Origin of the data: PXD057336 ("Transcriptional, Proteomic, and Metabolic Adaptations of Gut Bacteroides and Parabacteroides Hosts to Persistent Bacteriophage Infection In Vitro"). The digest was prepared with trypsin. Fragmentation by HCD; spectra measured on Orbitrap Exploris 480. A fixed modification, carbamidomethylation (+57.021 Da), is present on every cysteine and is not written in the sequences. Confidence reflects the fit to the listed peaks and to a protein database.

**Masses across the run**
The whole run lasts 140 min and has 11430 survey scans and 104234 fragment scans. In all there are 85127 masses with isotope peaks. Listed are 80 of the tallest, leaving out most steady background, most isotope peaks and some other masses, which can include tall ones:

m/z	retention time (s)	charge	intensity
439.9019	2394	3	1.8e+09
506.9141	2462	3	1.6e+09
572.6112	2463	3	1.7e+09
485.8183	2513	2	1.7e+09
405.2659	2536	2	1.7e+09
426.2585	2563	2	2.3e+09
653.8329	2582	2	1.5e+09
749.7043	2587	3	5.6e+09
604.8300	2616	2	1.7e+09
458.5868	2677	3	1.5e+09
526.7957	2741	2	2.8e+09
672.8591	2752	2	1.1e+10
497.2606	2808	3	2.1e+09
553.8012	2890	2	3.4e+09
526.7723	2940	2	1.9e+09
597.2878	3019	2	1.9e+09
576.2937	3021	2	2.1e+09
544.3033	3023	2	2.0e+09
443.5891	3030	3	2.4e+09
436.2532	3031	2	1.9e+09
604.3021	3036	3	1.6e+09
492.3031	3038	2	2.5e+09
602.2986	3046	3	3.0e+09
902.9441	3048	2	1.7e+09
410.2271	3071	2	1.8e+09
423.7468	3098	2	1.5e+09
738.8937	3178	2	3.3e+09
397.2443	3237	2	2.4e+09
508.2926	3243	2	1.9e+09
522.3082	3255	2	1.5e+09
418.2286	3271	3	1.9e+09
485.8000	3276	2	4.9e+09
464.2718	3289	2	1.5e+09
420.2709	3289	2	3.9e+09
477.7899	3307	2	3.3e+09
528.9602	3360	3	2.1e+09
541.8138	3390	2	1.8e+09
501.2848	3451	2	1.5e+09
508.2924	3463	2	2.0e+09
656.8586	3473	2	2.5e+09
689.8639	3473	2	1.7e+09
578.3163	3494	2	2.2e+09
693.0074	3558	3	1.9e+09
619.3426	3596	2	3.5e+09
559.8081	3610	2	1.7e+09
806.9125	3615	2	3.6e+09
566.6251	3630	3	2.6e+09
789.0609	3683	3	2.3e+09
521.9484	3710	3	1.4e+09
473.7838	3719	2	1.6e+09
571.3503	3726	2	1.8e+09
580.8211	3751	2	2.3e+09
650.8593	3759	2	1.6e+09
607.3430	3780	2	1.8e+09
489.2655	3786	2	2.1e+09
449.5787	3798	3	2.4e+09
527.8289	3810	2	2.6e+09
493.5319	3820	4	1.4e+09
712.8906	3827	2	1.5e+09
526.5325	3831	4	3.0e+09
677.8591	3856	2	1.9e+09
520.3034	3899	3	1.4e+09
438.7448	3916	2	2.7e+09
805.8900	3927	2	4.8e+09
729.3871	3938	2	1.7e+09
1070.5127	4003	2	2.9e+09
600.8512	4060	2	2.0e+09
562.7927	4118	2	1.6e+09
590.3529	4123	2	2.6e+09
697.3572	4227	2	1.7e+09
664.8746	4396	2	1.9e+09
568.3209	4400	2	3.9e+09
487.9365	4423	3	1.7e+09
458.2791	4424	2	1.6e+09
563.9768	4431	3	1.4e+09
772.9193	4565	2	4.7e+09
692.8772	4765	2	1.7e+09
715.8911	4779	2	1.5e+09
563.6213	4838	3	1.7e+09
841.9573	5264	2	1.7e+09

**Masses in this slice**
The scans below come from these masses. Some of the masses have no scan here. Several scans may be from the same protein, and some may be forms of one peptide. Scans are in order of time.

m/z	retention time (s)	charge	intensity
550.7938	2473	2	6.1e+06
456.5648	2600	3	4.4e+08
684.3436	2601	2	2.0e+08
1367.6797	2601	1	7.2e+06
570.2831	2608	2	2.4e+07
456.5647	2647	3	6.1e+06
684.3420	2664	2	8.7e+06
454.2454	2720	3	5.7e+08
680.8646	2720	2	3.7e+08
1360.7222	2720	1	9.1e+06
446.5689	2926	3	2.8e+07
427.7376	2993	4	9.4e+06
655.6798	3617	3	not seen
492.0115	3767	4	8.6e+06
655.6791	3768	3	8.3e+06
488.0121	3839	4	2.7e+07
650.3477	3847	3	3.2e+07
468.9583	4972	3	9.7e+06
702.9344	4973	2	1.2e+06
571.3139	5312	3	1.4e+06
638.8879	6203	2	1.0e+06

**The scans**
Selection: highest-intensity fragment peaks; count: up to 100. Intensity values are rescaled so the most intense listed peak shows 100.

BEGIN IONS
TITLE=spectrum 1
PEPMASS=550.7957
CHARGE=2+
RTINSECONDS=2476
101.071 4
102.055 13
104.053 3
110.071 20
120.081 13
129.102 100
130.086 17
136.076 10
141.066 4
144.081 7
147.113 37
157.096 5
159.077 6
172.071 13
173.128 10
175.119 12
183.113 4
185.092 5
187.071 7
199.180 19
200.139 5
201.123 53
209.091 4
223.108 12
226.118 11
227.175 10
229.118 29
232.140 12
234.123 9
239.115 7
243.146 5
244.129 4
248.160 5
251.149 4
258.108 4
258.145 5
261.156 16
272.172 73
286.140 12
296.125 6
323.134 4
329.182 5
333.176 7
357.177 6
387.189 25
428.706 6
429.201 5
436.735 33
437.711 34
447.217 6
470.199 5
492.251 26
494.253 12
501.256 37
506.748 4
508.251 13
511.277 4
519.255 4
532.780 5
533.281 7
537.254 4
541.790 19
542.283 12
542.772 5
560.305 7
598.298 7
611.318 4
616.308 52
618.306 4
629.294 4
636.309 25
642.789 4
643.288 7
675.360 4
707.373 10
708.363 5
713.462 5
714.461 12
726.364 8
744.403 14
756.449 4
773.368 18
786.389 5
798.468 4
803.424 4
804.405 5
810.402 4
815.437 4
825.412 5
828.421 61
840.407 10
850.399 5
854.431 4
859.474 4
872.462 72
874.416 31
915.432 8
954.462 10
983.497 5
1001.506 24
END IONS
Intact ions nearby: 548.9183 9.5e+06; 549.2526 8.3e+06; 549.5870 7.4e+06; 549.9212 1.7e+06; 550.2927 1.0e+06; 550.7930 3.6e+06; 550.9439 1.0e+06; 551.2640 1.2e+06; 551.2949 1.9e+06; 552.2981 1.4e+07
Explained peaks: 101.07 [immonium Q], 102.06 [immonium E], 110.07 [immonium H], 120.08 [immonium F], 175.12 [y1], 199.18 [a2], 227.18 [b2], 232.14 [y2], 387.19 [y6++], 428.71 [y7-H2O++], 429.20 [y7-NH3++], 437.71 [y7++], 494.25 [y8++], 508.25 [y4], 541.79 [precursor-H2O++], 542.28 [precursor-NH3++], 636.31 [y5], 773.37 [y6], 874.42 [y7]
Candidate peptides:
* ILTHQFEGR (low)
* LLTHQFEGR (low)
The I/L forms fit the peaks equally well.
Protein: Deoxyguanosinetriphosphate triphosphohydrolase (DWX27_02405, A0A3E4IQQ5, Bacteroides intestinalis)

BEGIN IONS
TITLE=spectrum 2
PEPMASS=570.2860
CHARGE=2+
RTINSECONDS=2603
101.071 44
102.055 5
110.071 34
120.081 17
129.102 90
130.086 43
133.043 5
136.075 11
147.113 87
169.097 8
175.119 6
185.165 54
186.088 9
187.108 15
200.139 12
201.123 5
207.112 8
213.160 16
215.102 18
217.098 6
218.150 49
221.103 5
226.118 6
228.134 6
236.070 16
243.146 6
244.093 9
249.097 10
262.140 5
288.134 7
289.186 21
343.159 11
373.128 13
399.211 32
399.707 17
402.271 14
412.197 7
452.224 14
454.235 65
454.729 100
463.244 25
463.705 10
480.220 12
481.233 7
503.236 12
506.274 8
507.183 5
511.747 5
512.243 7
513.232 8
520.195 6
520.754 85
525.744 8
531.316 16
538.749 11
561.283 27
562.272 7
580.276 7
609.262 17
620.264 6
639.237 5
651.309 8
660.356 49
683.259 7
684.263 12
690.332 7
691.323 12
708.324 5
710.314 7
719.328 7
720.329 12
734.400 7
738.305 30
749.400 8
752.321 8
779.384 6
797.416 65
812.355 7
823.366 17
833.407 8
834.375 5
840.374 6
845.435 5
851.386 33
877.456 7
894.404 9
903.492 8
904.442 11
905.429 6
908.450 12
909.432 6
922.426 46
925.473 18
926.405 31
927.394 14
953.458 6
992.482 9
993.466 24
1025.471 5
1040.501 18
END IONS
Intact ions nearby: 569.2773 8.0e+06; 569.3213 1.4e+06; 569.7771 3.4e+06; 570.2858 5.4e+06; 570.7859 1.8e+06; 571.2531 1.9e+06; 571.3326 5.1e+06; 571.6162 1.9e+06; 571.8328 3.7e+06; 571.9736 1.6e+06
Explained peaks: 101.07 [immonium Q], 102.06 [immonium E], 110.07 [immonium H], 129.10 [y1-H2O], 130.09 [y1-NH3], 147.11 [y1], 187.11 [a2], 200.14 [y2-H2O], 201.12 [y2-NH3], 215.10 [b2], 218.15 [y2], 244.09 [int. DQ], 289.19 [y3], 343.16 [b3], 399.21 [y7++], 402.27 [y4], 452.22 [a4], 454.24 [y8-H2O++], 454.73 [y8-NH3++], 463.24 [y8++], 480.22 [b4], 511.75 [y9-H2O++], 512.24 [y9-NH3++], 520.75 [y9++], 531.32 [y5], 561.28 [precursor-H2O++], 609.26 [b5], 660.36 [y6], 710.31 [a6], 738.31 [b6], 797.42 [y7], 851.39 [b7], 908.45 [y8-NH3], 922.43 [b8], 925.47 [y8], 993.47 [b9], 1040.50 [y9]
Candidate peptides:
* VDQHEELAAK (high)
Protein: Thioredoxin (trxA, A0A412Y9E1, Bacteroides intestinalis)

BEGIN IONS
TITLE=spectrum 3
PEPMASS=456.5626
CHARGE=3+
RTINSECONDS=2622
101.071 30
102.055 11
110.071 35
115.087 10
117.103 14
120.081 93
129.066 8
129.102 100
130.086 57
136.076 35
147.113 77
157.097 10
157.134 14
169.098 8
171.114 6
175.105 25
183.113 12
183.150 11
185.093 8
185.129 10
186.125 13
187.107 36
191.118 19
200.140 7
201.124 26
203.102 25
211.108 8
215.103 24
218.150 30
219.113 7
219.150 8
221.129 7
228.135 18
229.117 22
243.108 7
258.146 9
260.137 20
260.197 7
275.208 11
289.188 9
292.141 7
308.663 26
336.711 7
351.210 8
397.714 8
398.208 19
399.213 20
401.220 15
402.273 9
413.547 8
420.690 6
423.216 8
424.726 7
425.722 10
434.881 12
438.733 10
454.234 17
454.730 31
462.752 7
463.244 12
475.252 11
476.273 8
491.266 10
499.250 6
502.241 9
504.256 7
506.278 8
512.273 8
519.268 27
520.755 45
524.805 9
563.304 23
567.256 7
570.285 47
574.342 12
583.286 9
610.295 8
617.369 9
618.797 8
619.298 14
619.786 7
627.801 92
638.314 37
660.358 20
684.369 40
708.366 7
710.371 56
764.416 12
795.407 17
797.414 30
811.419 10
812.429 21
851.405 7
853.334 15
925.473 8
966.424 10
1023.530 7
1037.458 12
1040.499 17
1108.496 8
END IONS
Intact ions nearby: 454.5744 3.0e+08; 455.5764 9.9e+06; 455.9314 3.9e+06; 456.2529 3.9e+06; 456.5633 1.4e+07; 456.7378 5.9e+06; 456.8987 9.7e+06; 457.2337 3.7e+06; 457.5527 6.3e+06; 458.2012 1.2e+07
Relative to scan 2, this peptide measures about 228.11 Da heavier. Shared peaks include scan 2's y4, y6, y7, y7++, y8, y8++, y9 and y9++. Shifted by that mass: that scan's b6 to 966.42 (b8 here).
Explained peaks: 101.07 [immonium Q], 102.06 [immonium E], 110.07 [immonium H], 129.10 [y1-H2O], 130.09 [y1-NH3], 147.11 [y1], 200.14 [y2-H2O], 201.12 [a2], 211.11 [b2-H2O], 218.15 [y2], 229.12 [b2], 289.19 [y3], 399.21 [y7++], 402.27 [y4], 454.23 [y8-H2O++], 454.73 [y8-NH3++], 463.24 [y8++], 520.76 [y9++], 567.26 [b10-NH3++], 570.29 [y10++], 618.80 [y11-H2O++], 619.30 [y11-NH3++], 627.80 [y11++], 660.36 [y6], 797.41 [y7], 925.47 [y8], 966.42 [b8], 1040.50 [y9]
Candidate peptides:
* IDVDQHEELAAK (fairly high)
Protein: Thioredoxin (trxA, A0A412Y9E1, Bacteroides intestinalis)
Probably co-isolated: TTFSSEIK (2+), giving 203.10 [b2], 260.20 [y2], 476.27 [y4], 563.30 [y5], 710.37 [y6], 811.42 [y7]

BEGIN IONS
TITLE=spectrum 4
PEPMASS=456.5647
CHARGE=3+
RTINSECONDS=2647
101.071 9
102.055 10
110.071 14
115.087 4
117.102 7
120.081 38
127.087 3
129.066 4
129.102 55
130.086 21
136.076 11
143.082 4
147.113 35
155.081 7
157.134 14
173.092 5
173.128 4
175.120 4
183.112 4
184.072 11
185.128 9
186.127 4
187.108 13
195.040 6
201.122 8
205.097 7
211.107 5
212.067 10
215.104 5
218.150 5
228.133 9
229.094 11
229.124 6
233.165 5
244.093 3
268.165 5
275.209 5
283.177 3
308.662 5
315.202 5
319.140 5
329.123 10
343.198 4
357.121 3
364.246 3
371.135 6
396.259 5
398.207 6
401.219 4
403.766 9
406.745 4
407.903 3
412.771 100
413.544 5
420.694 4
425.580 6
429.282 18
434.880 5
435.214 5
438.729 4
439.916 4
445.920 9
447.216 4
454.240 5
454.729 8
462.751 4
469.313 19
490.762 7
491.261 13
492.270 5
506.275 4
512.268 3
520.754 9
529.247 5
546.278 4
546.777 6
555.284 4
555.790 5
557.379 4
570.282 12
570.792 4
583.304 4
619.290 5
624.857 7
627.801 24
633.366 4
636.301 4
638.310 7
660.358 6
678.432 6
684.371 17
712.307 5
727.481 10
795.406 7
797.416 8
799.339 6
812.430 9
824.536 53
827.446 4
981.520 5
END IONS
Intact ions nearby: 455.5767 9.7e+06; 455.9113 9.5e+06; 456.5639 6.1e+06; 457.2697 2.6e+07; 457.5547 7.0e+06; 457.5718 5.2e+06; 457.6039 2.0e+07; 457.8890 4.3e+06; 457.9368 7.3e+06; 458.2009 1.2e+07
Same precursor as scan 3 and at about the same time. Shared peaks include scan 3's y1, y2, y6, y7, y9++, y10++ and y11++.
Explained peaks: 101.07 [immonium Q], 102.06 [immonium E], 110.07 [immonium H], 129.10 [y1-H2O], 130.09 [y1-NH3], 147.11 [y1], 201.12 [a2], 211.11 [b2-H2O], 218.15 [y2], 454.24 [y8-H2O++], 454.73 [y8-NH3++], 520.75 [y9++], 570.28 [y10++], 619.29 [y11-NH3++], 627.80 [y11++], 660.36 [y6], 797.42 [y7]
Candidate peptides:
* IDVDQHEELAAK (high)
Protein: Thioredoxin (trxA, A0A412Y9E1, Bacteroides intestinalis)

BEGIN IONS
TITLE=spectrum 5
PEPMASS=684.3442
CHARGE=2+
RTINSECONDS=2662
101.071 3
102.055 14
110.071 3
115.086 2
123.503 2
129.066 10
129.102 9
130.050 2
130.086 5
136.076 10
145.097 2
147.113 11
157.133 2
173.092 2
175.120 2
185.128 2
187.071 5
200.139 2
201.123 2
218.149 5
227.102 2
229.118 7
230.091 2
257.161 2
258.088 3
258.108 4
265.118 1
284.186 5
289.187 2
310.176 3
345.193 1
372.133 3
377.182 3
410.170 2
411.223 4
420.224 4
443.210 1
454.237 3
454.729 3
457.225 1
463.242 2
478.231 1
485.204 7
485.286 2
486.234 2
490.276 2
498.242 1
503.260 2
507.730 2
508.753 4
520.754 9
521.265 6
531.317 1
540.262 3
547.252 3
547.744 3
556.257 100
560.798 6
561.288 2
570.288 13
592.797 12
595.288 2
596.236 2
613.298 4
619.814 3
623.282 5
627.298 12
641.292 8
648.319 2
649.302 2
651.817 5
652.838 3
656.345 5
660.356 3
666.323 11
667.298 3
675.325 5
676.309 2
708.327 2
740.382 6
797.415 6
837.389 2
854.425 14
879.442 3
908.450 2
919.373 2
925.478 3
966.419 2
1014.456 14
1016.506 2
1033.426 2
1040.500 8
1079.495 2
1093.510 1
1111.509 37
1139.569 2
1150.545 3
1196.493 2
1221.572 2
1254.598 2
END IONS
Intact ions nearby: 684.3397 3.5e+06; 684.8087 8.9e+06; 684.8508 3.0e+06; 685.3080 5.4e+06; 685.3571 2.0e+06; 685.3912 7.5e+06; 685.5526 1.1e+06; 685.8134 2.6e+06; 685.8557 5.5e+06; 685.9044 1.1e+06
The same neutral mass as scan 4, in a different charge state and at about the same time. The peaks in common include scan 4's y1, y2, y6, y7, y9++ and y10++.
Explained peaks: 101.07 [immonium Q], 102.06 [immonium E], 110.07 [immonium H], 129.10 [y1-H2O], 130.09 [y1-NH3], 147.11 [y1], 200.14 [y2-H2O], 201.12 [a2], 218.15 [y2], 229.12 [b2], 289.19 [y3], 310.18 [b3-H2O], 443.21 [b4], 454.24 [y8-H2O++], 454.73 [y8-NH3++], 463.24 [y8++], 520.75 [y9++], 531.32 [y5], 561.29 [y10-H2O++], 570.29 [y10++], 660.36 [y6], 708.33 [b6], 797.42 [y7], 908.45 [y8-NH3], 925.48 [y8], 966.42 [b8], 1040.50 [y9], 1079.50 [b9], 1139.57 [y10], 1150.55 [b10], 1221.57 [b11], 1254.60 [y11]
Candidate peptides:
* IDVDQHEELAAK (high)
Protein: Thioredoxin (trxA, A0A412Y9E1, Bacteroides intestinalis)
Probably co-isolated: AGEPCNLSETYK (2+), giving 129.07 [b2], 258.11 [b3], 411.22 [y3], 627.30 [y5], 740.38 [y6], 854.43 [y7], 1014.46 [y8], 1111.51 [y9]

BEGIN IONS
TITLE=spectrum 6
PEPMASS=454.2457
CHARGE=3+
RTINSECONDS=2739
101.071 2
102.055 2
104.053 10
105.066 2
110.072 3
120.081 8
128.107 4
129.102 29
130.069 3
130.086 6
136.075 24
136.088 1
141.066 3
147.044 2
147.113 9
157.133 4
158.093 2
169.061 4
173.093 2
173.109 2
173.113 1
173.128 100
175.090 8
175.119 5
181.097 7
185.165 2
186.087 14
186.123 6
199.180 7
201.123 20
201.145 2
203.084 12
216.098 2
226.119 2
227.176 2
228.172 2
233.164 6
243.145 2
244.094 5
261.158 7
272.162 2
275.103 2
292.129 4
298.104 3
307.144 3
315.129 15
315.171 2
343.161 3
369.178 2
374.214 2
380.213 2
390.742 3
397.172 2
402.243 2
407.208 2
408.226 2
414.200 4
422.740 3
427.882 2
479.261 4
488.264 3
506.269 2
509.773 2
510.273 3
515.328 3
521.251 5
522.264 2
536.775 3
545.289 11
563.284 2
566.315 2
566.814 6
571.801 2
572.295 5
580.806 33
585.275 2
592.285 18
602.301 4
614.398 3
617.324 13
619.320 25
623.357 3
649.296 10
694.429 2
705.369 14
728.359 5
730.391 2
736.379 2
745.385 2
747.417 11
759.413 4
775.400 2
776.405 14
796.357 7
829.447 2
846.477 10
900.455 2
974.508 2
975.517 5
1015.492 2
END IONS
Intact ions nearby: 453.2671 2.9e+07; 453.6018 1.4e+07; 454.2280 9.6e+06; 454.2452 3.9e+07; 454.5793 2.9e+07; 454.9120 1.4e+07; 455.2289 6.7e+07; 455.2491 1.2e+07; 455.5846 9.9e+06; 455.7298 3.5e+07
Explained peaks: 102.06 [immonium E], 120.08 [immonium F], 129.10 [y1-H2O], 130.09 [y1-NH3], 147.11 [y1], 158.09 [int. AN-CO], 173.13 [a2], 186.09 [int. AN], 201.12 [b2], 216.10 [int. NE-CO], 228.17 [int. VK], 243.15 [y2-H2O], 244.09 [int. NE], 261.16 [y2], 272.16 [b3], 315.13 [int. ANE], 343.16 [int. NEV], 369.18 [b4-NH3], 374.21 [y6++], 408.23 [y3], 414.20 [int. ANEV], 479.26 [y8-H2O++], 488.26 [y8++], 522.26 [y4], 536.78 [y9-NH3++], 545.29 [y9++], 571.80 [y10-H2O++], 572.30 [y10-NH3++], 580.81 [y10++], 602.30 [y5-NH3], 619.32 [y5], 730.39 [y6-NH3], 747.42 [y6], 829.45 [y7-NH3], 846.48 [y7], 975.52 [y8]
Candidate peptides:
* SIANEVKPNFNK (high)
Protein: Uncharacterized protein (DWW10_15405, A0A412Y3U2, Bacteroides intestinalis)

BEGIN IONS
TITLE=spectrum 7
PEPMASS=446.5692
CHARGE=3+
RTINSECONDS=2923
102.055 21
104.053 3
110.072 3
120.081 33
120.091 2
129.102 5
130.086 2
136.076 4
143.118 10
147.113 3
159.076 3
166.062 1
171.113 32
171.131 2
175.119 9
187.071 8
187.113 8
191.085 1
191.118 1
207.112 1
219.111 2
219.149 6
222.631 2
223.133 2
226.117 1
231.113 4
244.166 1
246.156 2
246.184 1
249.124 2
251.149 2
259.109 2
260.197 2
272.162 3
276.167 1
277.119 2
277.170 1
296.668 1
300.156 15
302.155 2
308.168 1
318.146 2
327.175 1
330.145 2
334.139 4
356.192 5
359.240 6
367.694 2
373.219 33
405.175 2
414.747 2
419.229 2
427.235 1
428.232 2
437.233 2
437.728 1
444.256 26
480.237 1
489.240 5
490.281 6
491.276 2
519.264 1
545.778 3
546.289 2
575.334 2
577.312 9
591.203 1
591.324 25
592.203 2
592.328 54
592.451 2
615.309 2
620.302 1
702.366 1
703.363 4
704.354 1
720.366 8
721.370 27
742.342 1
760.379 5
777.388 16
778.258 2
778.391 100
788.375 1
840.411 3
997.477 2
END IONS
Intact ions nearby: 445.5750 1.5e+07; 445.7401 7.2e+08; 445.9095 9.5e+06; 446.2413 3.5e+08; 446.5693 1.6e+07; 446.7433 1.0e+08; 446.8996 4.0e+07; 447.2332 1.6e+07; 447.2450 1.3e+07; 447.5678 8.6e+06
Explained peaks: none made
Candidate peptides: no peptide assigned

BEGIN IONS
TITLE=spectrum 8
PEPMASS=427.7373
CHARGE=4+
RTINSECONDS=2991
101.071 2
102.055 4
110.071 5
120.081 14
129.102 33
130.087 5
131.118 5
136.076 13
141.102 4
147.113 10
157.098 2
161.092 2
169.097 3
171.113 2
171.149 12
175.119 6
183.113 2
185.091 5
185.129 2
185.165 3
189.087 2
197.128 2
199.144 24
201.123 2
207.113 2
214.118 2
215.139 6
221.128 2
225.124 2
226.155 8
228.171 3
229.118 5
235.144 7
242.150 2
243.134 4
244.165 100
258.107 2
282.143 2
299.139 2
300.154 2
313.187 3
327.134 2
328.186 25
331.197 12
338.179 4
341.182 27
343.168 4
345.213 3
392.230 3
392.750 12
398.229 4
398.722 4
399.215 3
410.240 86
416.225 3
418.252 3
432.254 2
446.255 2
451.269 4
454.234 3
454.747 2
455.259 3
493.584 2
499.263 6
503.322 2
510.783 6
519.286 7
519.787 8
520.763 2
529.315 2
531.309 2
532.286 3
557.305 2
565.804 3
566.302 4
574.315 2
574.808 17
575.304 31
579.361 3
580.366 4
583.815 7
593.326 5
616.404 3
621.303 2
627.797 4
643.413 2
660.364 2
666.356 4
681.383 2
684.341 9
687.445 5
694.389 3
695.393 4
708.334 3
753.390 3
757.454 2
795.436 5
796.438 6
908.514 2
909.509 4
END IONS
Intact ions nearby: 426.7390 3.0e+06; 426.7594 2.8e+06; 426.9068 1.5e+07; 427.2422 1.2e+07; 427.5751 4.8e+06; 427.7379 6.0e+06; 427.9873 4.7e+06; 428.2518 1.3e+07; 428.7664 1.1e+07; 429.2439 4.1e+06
Against scan 5, the neutral mass is about 340.25 Da heavier. Shared peaks include scan 5's y1, y5, y6 and y9++.
Explained peaks: 101.07 [immonium Q], 102.06 [immonium E], 110.07 [immonium H], 129.10 [y1-H2O], 130.09 [y1-NH3], 147.11 [y1], 185.17 [a2], 201.12 [y2-NH3], 392.23 [b7++], 399.22 [y7++], 454.23 [y8-H2O++], 499.26 [y13+++], 520.76 [y9++], 531.31 [y5], 532.29 [y14+++], 627.80 [y11++], 660.36 [y6], 684.34 [y12++]
Candidate peptides:
* IVKIDVDQHEELAAK (fairly high)
Protein: Thioredoxin (trxA, A0A412Y9E1, Bacteroides intestinalis)
Probably co-isolated: IQELTDKIYR (3+), giving 175.12 [y1], 242.15 [b2], 338.18 [y2], 451.27 [y3], 579.36 [y4], 694.39 [y5], 795.44 [y6], 908.51 [y7]

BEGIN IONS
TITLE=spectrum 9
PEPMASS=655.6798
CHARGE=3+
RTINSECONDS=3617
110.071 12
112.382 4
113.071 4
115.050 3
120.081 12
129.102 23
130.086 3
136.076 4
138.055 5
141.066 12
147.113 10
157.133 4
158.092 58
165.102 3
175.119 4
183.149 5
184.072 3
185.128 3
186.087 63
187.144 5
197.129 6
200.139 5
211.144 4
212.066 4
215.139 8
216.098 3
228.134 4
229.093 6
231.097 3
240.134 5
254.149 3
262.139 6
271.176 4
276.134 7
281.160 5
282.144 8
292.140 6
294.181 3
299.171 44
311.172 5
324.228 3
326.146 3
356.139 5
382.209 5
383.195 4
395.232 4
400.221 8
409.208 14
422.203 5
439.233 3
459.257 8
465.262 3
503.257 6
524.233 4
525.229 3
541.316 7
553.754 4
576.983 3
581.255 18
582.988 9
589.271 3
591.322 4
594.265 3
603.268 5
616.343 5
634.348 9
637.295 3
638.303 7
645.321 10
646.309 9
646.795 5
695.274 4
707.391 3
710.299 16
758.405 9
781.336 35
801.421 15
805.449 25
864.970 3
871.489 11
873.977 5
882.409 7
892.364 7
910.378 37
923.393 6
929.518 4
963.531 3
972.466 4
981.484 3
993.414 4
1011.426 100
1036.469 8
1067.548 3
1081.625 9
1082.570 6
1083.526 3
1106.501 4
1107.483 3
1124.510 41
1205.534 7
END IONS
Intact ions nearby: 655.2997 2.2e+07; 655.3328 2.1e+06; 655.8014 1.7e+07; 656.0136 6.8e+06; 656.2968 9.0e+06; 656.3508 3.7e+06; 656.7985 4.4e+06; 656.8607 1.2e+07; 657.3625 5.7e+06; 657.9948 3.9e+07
Explained peaks: 110.07 [immonium H], 158.09 [y1-NH3], 175.12 [y1], 292.14 [b3-CH4SO], 356.14 [b3], 465.26 [y9++], 503.26 [y5], 582.99 [y16+++], 616.34 [y6], 634.35 [precursor-CH4SO+++], 707.39 [y13++], 801.42 [y8], 805.45 [y15++], 864.97 [y16-H2O++], 873.98 [y16++], 929.52 [y9]
Candidate peptides:
* AM(ox)HPVLEELKGQIGEAAR (fairly high)
Protein: Thioredoxin (trxA, A0A412Y9E1, Bacteroides intestinalis)
Probably co-isolated: NALTEAEGDFDK (2+), giving 147.11 [y1], 186.09 [b2], 262.14 [y2], 299.17 [b3], 400.22 [b4], 409.21 [y3], 524.23 [y4], 581.26 [y5], 710.30 [y6], 781.34 [y7], 910.38 [y8], 1011.43 [y9], 1124.51 [y10]

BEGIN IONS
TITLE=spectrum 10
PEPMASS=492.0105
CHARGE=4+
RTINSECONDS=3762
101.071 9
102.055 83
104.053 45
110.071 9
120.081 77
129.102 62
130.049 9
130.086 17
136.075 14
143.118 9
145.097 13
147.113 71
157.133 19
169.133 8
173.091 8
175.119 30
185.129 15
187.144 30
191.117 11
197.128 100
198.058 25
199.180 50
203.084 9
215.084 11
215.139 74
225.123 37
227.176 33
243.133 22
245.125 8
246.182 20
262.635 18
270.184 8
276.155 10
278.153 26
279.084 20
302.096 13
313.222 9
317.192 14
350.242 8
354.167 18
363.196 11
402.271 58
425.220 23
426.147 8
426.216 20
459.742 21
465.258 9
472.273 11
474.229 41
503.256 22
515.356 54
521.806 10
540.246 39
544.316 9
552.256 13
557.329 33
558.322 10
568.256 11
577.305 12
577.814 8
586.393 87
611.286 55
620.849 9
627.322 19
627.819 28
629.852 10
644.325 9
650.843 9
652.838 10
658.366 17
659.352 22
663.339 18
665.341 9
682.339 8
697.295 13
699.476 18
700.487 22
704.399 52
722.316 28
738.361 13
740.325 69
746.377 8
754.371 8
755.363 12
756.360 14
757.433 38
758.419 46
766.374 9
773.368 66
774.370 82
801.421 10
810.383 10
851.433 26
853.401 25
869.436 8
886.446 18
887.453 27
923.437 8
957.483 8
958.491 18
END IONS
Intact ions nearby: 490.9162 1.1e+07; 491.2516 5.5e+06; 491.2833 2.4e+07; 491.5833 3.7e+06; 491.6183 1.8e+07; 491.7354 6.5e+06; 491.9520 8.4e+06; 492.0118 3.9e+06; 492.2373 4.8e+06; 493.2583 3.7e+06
The same neutral mass as scan 9, in a different charge state, but 2 min later. Recurring here: that scan's y1, y5, y8 and y9++.
Explained peaks: 101.07 [immonium Q], 102.06 [immonium E], 104.05 [immonium M], 110.07 [immonium H], 175.12 [y1], 317.19 [y3], 465.26 [y9++], 503.26 [y5], 521.81 [y10++], 552.26 [b5], 577.81 [y11-NH3++], 650.84 [y12++], 665.34 [b6], 801.42 [y8], 851.43 [b16-H2O++], 887.45 [b17-NH3++], 923.44 [b8]
Candidate peptides:
* AM(ox)HPVLEELKGQIGEAAR (fairly high)
Protein: Thioredoxin (trxA, A0A412Y9E1, Bacteroides intestinalis)
Probably co-isolated: ELEADFMK (2+), giving 147.11 [y1], 243.13 [b2], 278.15 [y2], 425.22 [y3], 540.25 [y4], 611.29 [y5], 740.33 [y6]

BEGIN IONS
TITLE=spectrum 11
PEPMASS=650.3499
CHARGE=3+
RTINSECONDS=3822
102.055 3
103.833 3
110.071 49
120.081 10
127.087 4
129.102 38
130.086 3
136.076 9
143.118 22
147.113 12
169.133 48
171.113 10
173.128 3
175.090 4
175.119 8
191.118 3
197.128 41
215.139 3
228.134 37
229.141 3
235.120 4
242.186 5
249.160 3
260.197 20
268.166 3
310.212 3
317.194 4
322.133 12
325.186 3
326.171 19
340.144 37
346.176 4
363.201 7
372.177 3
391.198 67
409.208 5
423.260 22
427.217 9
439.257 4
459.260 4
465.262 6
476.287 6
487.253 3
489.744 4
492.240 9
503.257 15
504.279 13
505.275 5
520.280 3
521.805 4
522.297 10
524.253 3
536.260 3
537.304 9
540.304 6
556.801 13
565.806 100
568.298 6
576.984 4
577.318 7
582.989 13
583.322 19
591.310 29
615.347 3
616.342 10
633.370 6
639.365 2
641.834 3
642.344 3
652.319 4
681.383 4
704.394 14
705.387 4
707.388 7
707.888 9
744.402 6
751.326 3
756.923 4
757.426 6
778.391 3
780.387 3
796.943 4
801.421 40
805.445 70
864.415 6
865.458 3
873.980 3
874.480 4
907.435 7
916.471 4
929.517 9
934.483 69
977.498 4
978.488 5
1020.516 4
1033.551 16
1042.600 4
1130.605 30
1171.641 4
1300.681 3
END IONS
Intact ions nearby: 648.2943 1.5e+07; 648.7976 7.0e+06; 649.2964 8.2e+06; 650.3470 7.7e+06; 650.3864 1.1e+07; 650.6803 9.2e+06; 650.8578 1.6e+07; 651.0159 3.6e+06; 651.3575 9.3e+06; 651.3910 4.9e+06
Compared with scan 10, this peptide measures about 15.99 Da lighter. The peaks in common include that scan's y1, y3, y5, y8, y9++ and y10++. Moved by the same mass: that scan's b5 to 536.26, b8 to 907.44.
Explained peaks: 102.06 [immonium E], 110.07 [immonium H], 175.09 [a2], 175.12 [y1], 310.21 [int. PVL], 317.19 [y3], 322.13 [b3-H2O], 340.14 [b3], 372.18 [int. LEE], 439.26 [int. PVLE], 465.26 [y9++], 503.26 [y5], 521.81 [y10++], 536.26 [b5], 537.30 [y15+++], 565.81 [b10-H2O++], 568.30 [int. PVLEE], 577.32 [y11-H2O++], 582.99 [y16+++], 583.32 [y16+++ isotope], 616.34 [y6], 681.38 [int. PVLEEL], 707.39 [y13++], 707.89 [y13++ isotope], 744.40 [y7], 756.92 [y14++], 757.43 [y14++ isotope], 778.39 [b7], 796.94 [y15-NH3++], 801.42 [y8], 805.45 [y15++], 865.46 [y16-NH3++], 873.98 [y16++], 874.48 [y16++ isotope], 907.44 [b8], 929.52 [y9], 1020.52 [b9], 1042.60 [y10], 1130.61 [b10-H2O], 1171.64 [y11], 1300.68 [y12]
Candidate peptides:
* AMHPVLEELKGQIGEAAR (high)
Protein: Thioredoxin (trxA, A0A412Y9E1, Bacteroides intestinalis)
Probably co-isolated: AVPVETIVETSR (2+), giving 171.11 [b2], 268.17 [b3], 363.20 [y3], 492.24 [y4], 591.31 [y5], 704.39 [y6], 934.48 [y8], 1033.55 [y9]

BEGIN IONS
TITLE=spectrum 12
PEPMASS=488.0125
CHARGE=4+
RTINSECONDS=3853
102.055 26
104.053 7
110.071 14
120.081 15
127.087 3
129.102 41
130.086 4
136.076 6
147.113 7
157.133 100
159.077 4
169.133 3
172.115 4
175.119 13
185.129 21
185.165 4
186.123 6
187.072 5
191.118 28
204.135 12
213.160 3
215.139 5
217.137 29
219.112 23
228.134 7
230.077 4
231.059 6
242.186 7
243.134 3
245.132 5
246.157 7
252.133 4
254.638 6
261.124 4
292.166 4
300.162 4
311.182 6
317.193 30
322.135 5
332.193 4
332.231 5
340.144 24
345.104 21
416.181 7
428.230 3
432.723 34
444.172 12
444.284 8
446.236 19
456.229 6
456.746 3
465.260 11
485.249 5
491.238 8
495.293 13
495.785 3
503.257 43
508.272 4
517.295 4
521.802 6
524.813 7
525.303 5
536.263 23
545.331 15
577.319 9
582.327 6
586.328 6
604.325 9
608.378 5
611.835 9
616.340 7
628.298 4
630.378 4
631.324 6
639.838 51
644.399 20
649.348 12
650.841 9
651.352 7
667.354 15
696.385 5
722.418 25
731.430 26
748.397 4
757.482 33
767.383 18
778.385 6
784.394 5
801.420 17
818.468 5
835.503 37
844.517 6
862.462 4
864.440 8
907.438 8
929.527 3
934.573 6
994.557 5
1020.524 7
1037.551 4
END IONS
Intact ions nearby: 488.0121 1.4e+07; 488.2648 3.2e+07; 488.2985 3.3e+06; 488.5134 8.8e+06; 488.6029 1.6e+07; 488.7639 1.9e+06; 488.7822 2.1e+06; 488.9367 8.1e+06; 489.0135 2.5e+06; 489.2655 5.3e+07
The same neutral mass as scan 11, in a different charge state. The peaks in common include that scan's y1, y3, y5, y6, y8, y9, y9++ and y10++.
Explained peaks: 102.06 [immonium E], 104.05 [immonium M], 110.07 [immonium H], 175.12 [y1], 246.16 [y2], 252.13 [y5++], 300.16 [y3-NH3], 317.19 [y3], 322.14 [b3-H2O], 340.14 [b3], 428.23 [y4-H2O], 446.24 [y4], 456.75 [y9-NH3++], 465.26 [y9++], 485.25 [y5-H2O], 503.26 [y5], 508.27 [a5], 521.80 [y10++], 536.26 [b5], 577.32 [y11-H2O++], 586.33 [y11++], 616.34 [y6], 649.35 [b6], 650.84 [y12++], 667.35 [b12++], 748.40 [y14-NH3++], 778.39 [b7], 784.39 [y8-NH3], 801.42 [y8], 907.44 [b8], 929.53 [y9], 1020.52 [b9]
Candidate peptides:
* AMHPVLEELKGQIGEAAR (high)
Protein: Thioredoxin (trxA, A0A412Y9E1, Bacteroides intestinalis)
Probably co-isolated: AIDDNVLNIYKGK (3+), giving 147.11 [y1], 185.13 [b2], 204.14 [y2], 332.23 [y3], 495.29 [y4], 608.38 [y5], 628.30 [b6], 722.42 [y6], 835.50 [y7], 934.57 [y8]

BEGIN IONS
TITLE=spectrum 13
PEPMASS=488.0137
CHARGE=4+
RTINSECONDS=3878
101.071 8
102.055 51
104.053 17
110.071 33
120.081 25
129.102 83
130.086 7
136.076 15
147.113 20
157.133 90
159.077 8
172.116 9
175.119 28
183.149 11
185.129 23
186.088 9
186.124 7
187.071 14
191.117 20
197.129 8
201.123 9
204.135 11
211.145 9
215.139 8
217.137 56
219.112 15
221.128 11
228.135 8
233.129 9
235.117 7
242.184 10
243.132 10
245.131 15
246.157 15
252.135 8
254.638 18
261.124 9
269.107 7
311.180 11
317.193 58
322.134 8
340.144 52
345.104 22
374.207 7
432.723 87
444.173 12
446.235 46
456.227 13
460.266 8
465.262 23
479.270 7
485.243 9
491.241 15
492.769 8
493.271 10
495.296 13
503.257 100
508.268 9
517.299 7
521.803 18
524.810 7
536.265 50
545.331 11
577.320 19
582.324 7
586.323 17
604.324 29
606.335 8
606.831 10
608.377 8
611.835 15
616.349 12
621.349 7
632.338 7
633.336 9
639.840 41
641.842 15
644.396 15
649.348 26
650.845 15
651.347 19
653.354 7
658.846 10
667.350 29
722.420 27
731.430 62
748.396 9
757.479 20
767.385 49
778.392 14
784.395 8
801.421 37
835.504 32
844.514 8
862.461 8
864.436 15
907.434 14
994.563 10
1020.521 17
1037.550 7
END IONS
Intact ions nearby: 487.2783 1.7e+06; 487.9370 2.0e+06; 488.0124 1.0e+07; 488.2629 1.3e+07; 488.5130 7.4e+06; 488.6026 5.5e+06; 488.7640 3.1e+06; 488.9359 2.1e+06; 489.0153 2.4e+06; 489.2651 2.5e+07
Same neutral mass as scan 11, in a different charge state. Recurring here: scan 11's b8, b9, y1, y3, y5, y8, y9++ and y10++.
Explained peaks: 101.07 [immonium Q], 102.06 [immonium E], 104.05 [immonium M], 110.07 [immonium H], 175.12 [y1], 246.16 [y2], 252.14 [y5++], 317.19 [y3], 322.13 [b3-H2O], 340.14 [b3], 446.24 [y4], 465.26 [y9++], 485.24 [y5-H2O], 503.26 [y5], 508.27 [a5], 521.80 [y10++], 536.27 [b5], 577.32 [y11-H2O++], 586.32 [y11++], 621.35 [a6], 641.84 [y12-H2O++], 649.35 [b6], 650.85 [y12++], 651.35 [y12++ isotope], 667.35 [b12++], 778.39 [b7], 784.40 [y8-NH3], 801.42 [y8], 907.43 [b8], 1020.52 [b9]
Candidate peptides:
* AMHPVLEELKGQIGEAAR (high)
Protein: Thioredoxin (trxA, A0A412Y9E1, Bacteroides intestinalis)
Probably co-isolated: AIDDNVLNIYKGK (3+), giving 147.11 [y1], 185.13 [b2], 204.14 [y2], 495.30 [y4], 608.38 [y5], 722.42 [y6], 835.50 [y7]

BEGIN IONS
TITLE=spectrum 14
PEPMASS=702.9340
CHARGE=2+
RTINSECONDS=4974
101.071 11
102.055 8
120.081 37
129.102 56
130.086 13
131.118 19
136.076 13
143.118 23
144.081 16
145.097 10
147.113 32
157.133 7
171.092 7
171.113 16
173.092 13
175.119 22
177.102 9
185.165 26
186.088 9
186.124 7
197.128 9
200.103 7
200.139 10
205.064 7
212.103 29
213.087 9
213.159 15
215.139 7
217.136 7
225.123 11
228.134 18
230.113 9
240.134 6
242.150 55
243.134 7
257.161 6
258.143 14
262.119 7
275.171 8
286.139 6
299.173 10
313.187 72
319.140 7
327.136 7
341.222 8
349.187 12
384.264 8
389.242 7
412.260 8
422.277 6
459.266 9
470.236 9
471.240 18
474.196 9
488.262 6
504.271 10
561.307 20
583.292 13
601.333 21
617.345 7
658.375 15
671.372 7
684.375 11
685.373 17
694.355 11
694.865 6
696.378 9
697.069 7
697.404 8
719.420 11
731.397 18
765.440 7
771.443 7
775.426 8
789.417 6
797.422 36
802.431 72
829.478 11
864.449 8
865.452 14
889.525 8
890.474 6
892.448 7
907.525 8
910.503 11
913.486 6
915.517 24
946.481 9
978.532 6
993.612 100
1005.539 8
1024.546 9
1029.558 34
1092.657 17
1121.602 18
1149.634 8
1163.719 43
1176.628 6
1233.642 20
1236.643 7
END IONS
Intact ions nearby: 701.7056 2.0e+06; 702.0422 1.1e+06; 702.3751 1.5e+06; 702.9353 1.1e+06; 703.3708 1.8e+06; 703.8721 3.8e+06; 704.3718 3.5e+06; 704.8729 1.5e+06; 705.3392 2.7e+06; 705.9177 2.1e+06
Explained peaks: 101.07 [immonium Q], 120.08 [immonium F], 129.10 [y1-H2O], 130.09 [y1-NH3], 147.11 [y1], 225.12 [b2-NH3], 242.15 [b2], 299.17 [int. QAV], 313.19 [b3], 412.26 [b4], 422.28 [y3], 993.61 [y8], 1163.72 [y10]
Candidate peptides:
* IQAVPTFIIFKK (fairly high)
Protein: Thioredoxin (trxA, A0A412Y9E1, Bacteroides intestinalis)
Probably co-isolated: GIDPNITIYCLK (2+), giving 171.11 [b2], 286.14 [b3], 583.29 [y4], 696.38 [y5], 797.42 [y6], 910.50 [y7], 1024.55 [y8], 1121.60 [y9]

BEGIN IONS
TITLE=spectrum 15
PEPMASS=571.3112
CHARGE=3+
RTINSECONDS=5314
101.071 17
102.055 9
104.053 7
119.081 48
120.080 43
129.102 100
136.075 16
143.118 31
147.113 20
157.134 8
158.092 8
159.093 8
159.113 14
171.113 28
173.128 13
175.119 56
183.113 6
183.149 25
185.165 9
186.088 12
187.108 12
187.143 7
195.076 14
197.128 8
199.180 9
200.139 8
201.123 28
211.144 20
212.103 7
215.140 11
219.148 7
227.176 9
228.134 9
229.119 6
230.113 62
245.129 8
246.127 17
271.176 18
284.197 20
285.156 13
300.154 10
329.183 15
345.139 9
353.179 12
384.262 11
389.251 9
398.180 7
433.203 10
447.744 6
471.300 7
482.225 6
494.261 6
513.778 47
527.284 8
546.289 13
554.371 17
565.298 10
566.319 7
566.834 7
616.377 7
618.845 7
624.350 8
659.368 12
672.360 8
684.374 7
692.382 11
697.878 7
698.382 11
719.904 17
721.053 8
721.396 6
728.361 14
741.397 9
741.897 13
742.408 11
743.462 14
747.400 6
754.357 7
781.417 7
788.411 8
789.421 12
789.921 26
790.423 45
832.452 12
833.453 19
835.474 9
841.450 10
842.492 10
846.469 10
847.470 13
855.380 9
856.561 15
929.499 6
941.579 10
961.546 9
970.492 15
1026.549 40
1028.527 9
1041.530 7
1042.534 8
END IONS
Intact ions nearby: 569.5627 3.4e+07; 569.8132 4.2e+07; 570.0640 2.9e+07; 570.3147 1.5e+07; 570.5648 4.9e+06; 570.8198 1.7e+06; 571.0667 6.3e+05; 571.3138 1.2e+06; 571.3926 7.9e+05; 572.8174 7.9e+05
Explained peaks: 101.07 [immonium Q], 120.08 [immonium F], 158.09 [y1-NH3], 175.12 [y1], 212.10 [b2-H2O], 230.11 [b2], 329.18 [b3], 513.78 [y9++], 618.85 [y11++], 672.36 [y5], 692.38 [y12++], 929.50 [y8], 1026.55 [y9]
Candidate peptides:
* TQVFPLPGSIFVHNR (fairly high)
Protein: Deoxyguanosinetriphosphate triphosphohydrolase (DWX27_02405, A0A3E4IQQ5, Bacteroides intestinalis)

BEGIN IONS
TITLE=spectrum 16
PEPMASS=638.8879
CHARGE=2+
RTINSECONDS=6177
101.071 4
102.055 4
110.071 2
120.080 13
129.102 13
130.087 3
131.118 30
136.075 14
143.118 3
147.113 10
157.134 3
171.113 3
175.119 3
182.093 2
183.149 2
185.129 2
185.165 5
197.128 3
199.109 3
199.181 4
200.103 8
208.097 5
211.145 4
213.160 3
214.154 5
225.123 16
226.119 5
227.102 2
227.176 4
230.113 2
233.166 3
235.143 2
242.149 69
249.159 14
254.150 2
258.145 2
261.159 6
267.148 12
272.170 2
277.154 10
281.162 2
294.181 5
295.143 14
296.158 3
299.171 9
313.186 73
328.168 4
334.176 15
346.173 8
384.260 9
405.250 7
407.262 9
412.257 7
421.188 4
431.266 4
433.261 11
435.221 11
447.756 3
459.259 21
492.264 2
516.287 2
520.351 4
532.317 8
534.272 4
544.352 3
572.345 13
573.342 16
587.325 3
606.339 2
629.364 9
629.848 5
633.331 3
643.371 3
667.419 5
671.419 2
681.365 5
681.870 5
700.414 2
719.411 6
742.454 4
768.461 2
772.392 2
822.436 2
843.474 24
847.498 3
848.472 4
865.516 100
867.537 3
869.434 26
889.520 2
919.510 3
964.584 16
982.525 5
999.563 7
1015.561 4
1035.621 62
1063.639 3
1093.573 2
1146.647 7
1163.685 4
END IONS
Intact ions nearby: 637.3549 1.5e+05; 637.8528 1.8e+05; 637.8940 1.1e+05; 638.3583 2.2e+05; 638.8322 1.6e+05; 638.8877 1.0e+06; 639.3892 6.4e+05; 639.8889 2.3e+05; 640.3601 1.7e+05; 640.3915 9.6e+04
Against scan 14, this peptide measures about 128.09 Da lighter. Recurring here: scan 14's b2, b3, b4 and y1. Moved by the same mass: scan 14's y3 to 294.18 (y2 here), y8 to 865.52 (y7 here), y10 to 1035.62 (y9 here).
Explained peaks: 101.07 [immonium Q], 120.08 [immonium F], 129.10 [y1-H2O], 130.09 [y1-NH3], 143.12 [int. AV-CO], 147.11 [y1], 171.11 [int. AV], 197.13 [int. VP], 199.11 [int. PT], 199.18 [int. II-CO], 200.10 [int. QA], 214.15 [a2], 225.12 [b2-NH3], 227.18 [int. II], 233.17 [int. FI-CO], 242.15 [b2], 261.16 [int. FI], 277.15 [y2-NH3], 294.18 [y2], 296.16 [b3-NH3], 299.17 [int. QAV], 313.19 [b3], 346.17 [int. PTF], 384.26 [a4], 407.26 [y3], 412.26 [b4], 433.26 [y7++], 459.26 [int. PTFI], 520.35 [y4], 572.35 [int. PTFII], 573.34 [y10-H2O++], 667.42 [y5], 719.41 [int. PTFIIF], 768.46 [y6], 847.50 [y7-H2O], 865.52 [y7], 964.58 [y8], 1035.62 [y9], 1146.65 [y10-NH3], 1163.69 [y10]
Candidate peptides:
* IQAVPTFIIFK (high)
Protein: Thioredoxin (trxA, A0A412Y9E1, Bacteroides intestinalis)
Probably co-isolated: YLGVPLVLCNK (2+), giving 334.18 [b3], 421.19 [y3], 534.27 [y4], 843.47 [y7], 999.56 [y9], 1015.56 [b9]

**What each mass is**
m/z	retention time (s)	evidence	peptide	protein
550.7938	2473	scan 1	ILTHQFEGR (I or L uncertain)	Deoxyguanosinetriphosphate triphosphohydrolase (A0A3E4IQQ5)
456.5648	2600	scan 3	IDVDQHEELAAK	trxA
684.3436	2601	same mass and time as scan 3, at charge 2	IDVDQHEELAAK	trxA
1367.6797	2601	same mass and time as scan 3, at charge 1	IDVDQHEELAAK	trxA
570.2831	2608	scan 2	VDQHEELAAK	trxA
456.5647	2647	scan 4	IDVDQHEELAAK	trxA
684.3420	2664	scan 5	IDVDQHEELAAK	trxA
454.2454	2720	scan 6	SIANEVKPNFNK	Uncharacterized protein (A0A412Y3U2)
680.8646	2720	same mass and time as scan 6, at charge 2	SIANEVKPNFNK	Uncharacterized protein (A0A412Y3U2)
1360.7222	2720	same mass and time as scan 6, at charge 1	SIANEVKPNFNK	Uncharacterized protein (A0A412Y3U2)
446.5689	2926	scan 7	not assigned	-
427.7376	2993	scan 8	IVKIDVDQHEELAAK	trxA
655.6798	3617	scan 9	AM(ox)HPVLEELKGQIGEAAR	trxA
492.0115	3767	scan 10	AM(ox)HPVLEELKGQIGEAAR	trxA
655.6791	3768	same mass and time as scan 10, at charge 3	AM(ox)HPVLEELKGQIGEAAR	trxA
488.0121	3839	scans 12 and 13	AMHPVLEELKGQIGEAAR	trxA
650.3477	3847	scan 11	AMHPVLEELKGQIGEAAR	trxA
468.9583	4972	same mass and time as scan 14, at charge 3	IQAVPTFIIFKK	trxA
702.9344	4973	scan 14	IQAVPTFIIFKK	trxA
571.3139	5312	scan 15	TQVFPLPGSIFVHNR	Deoxyguanosinetriphosphate triphosphohydrolase (A0A3E4IQQ5)
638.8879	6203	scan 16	IQAVPTFIIFK	trxA

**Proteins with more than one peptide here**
- Scans 1 and 15: 2 peptides of Deoxyguanosinetriphosphate triphosphohydrolase (DWX27_02405, A0A3E4IQQ5, Bacteroides intestinalis). These scans cover residues 49-63 and 162-170 of its 442 residues.
- Scans 2, 3, 4, 5, 8, 9, 10, 11, 12, 13, 14 and 16: 6 peptides of Thioredoxin (trxA, A0A412Y9E1, Bacteroides intestinalis). These scans cover residues 28-60 and 63-74 of its 98 residues.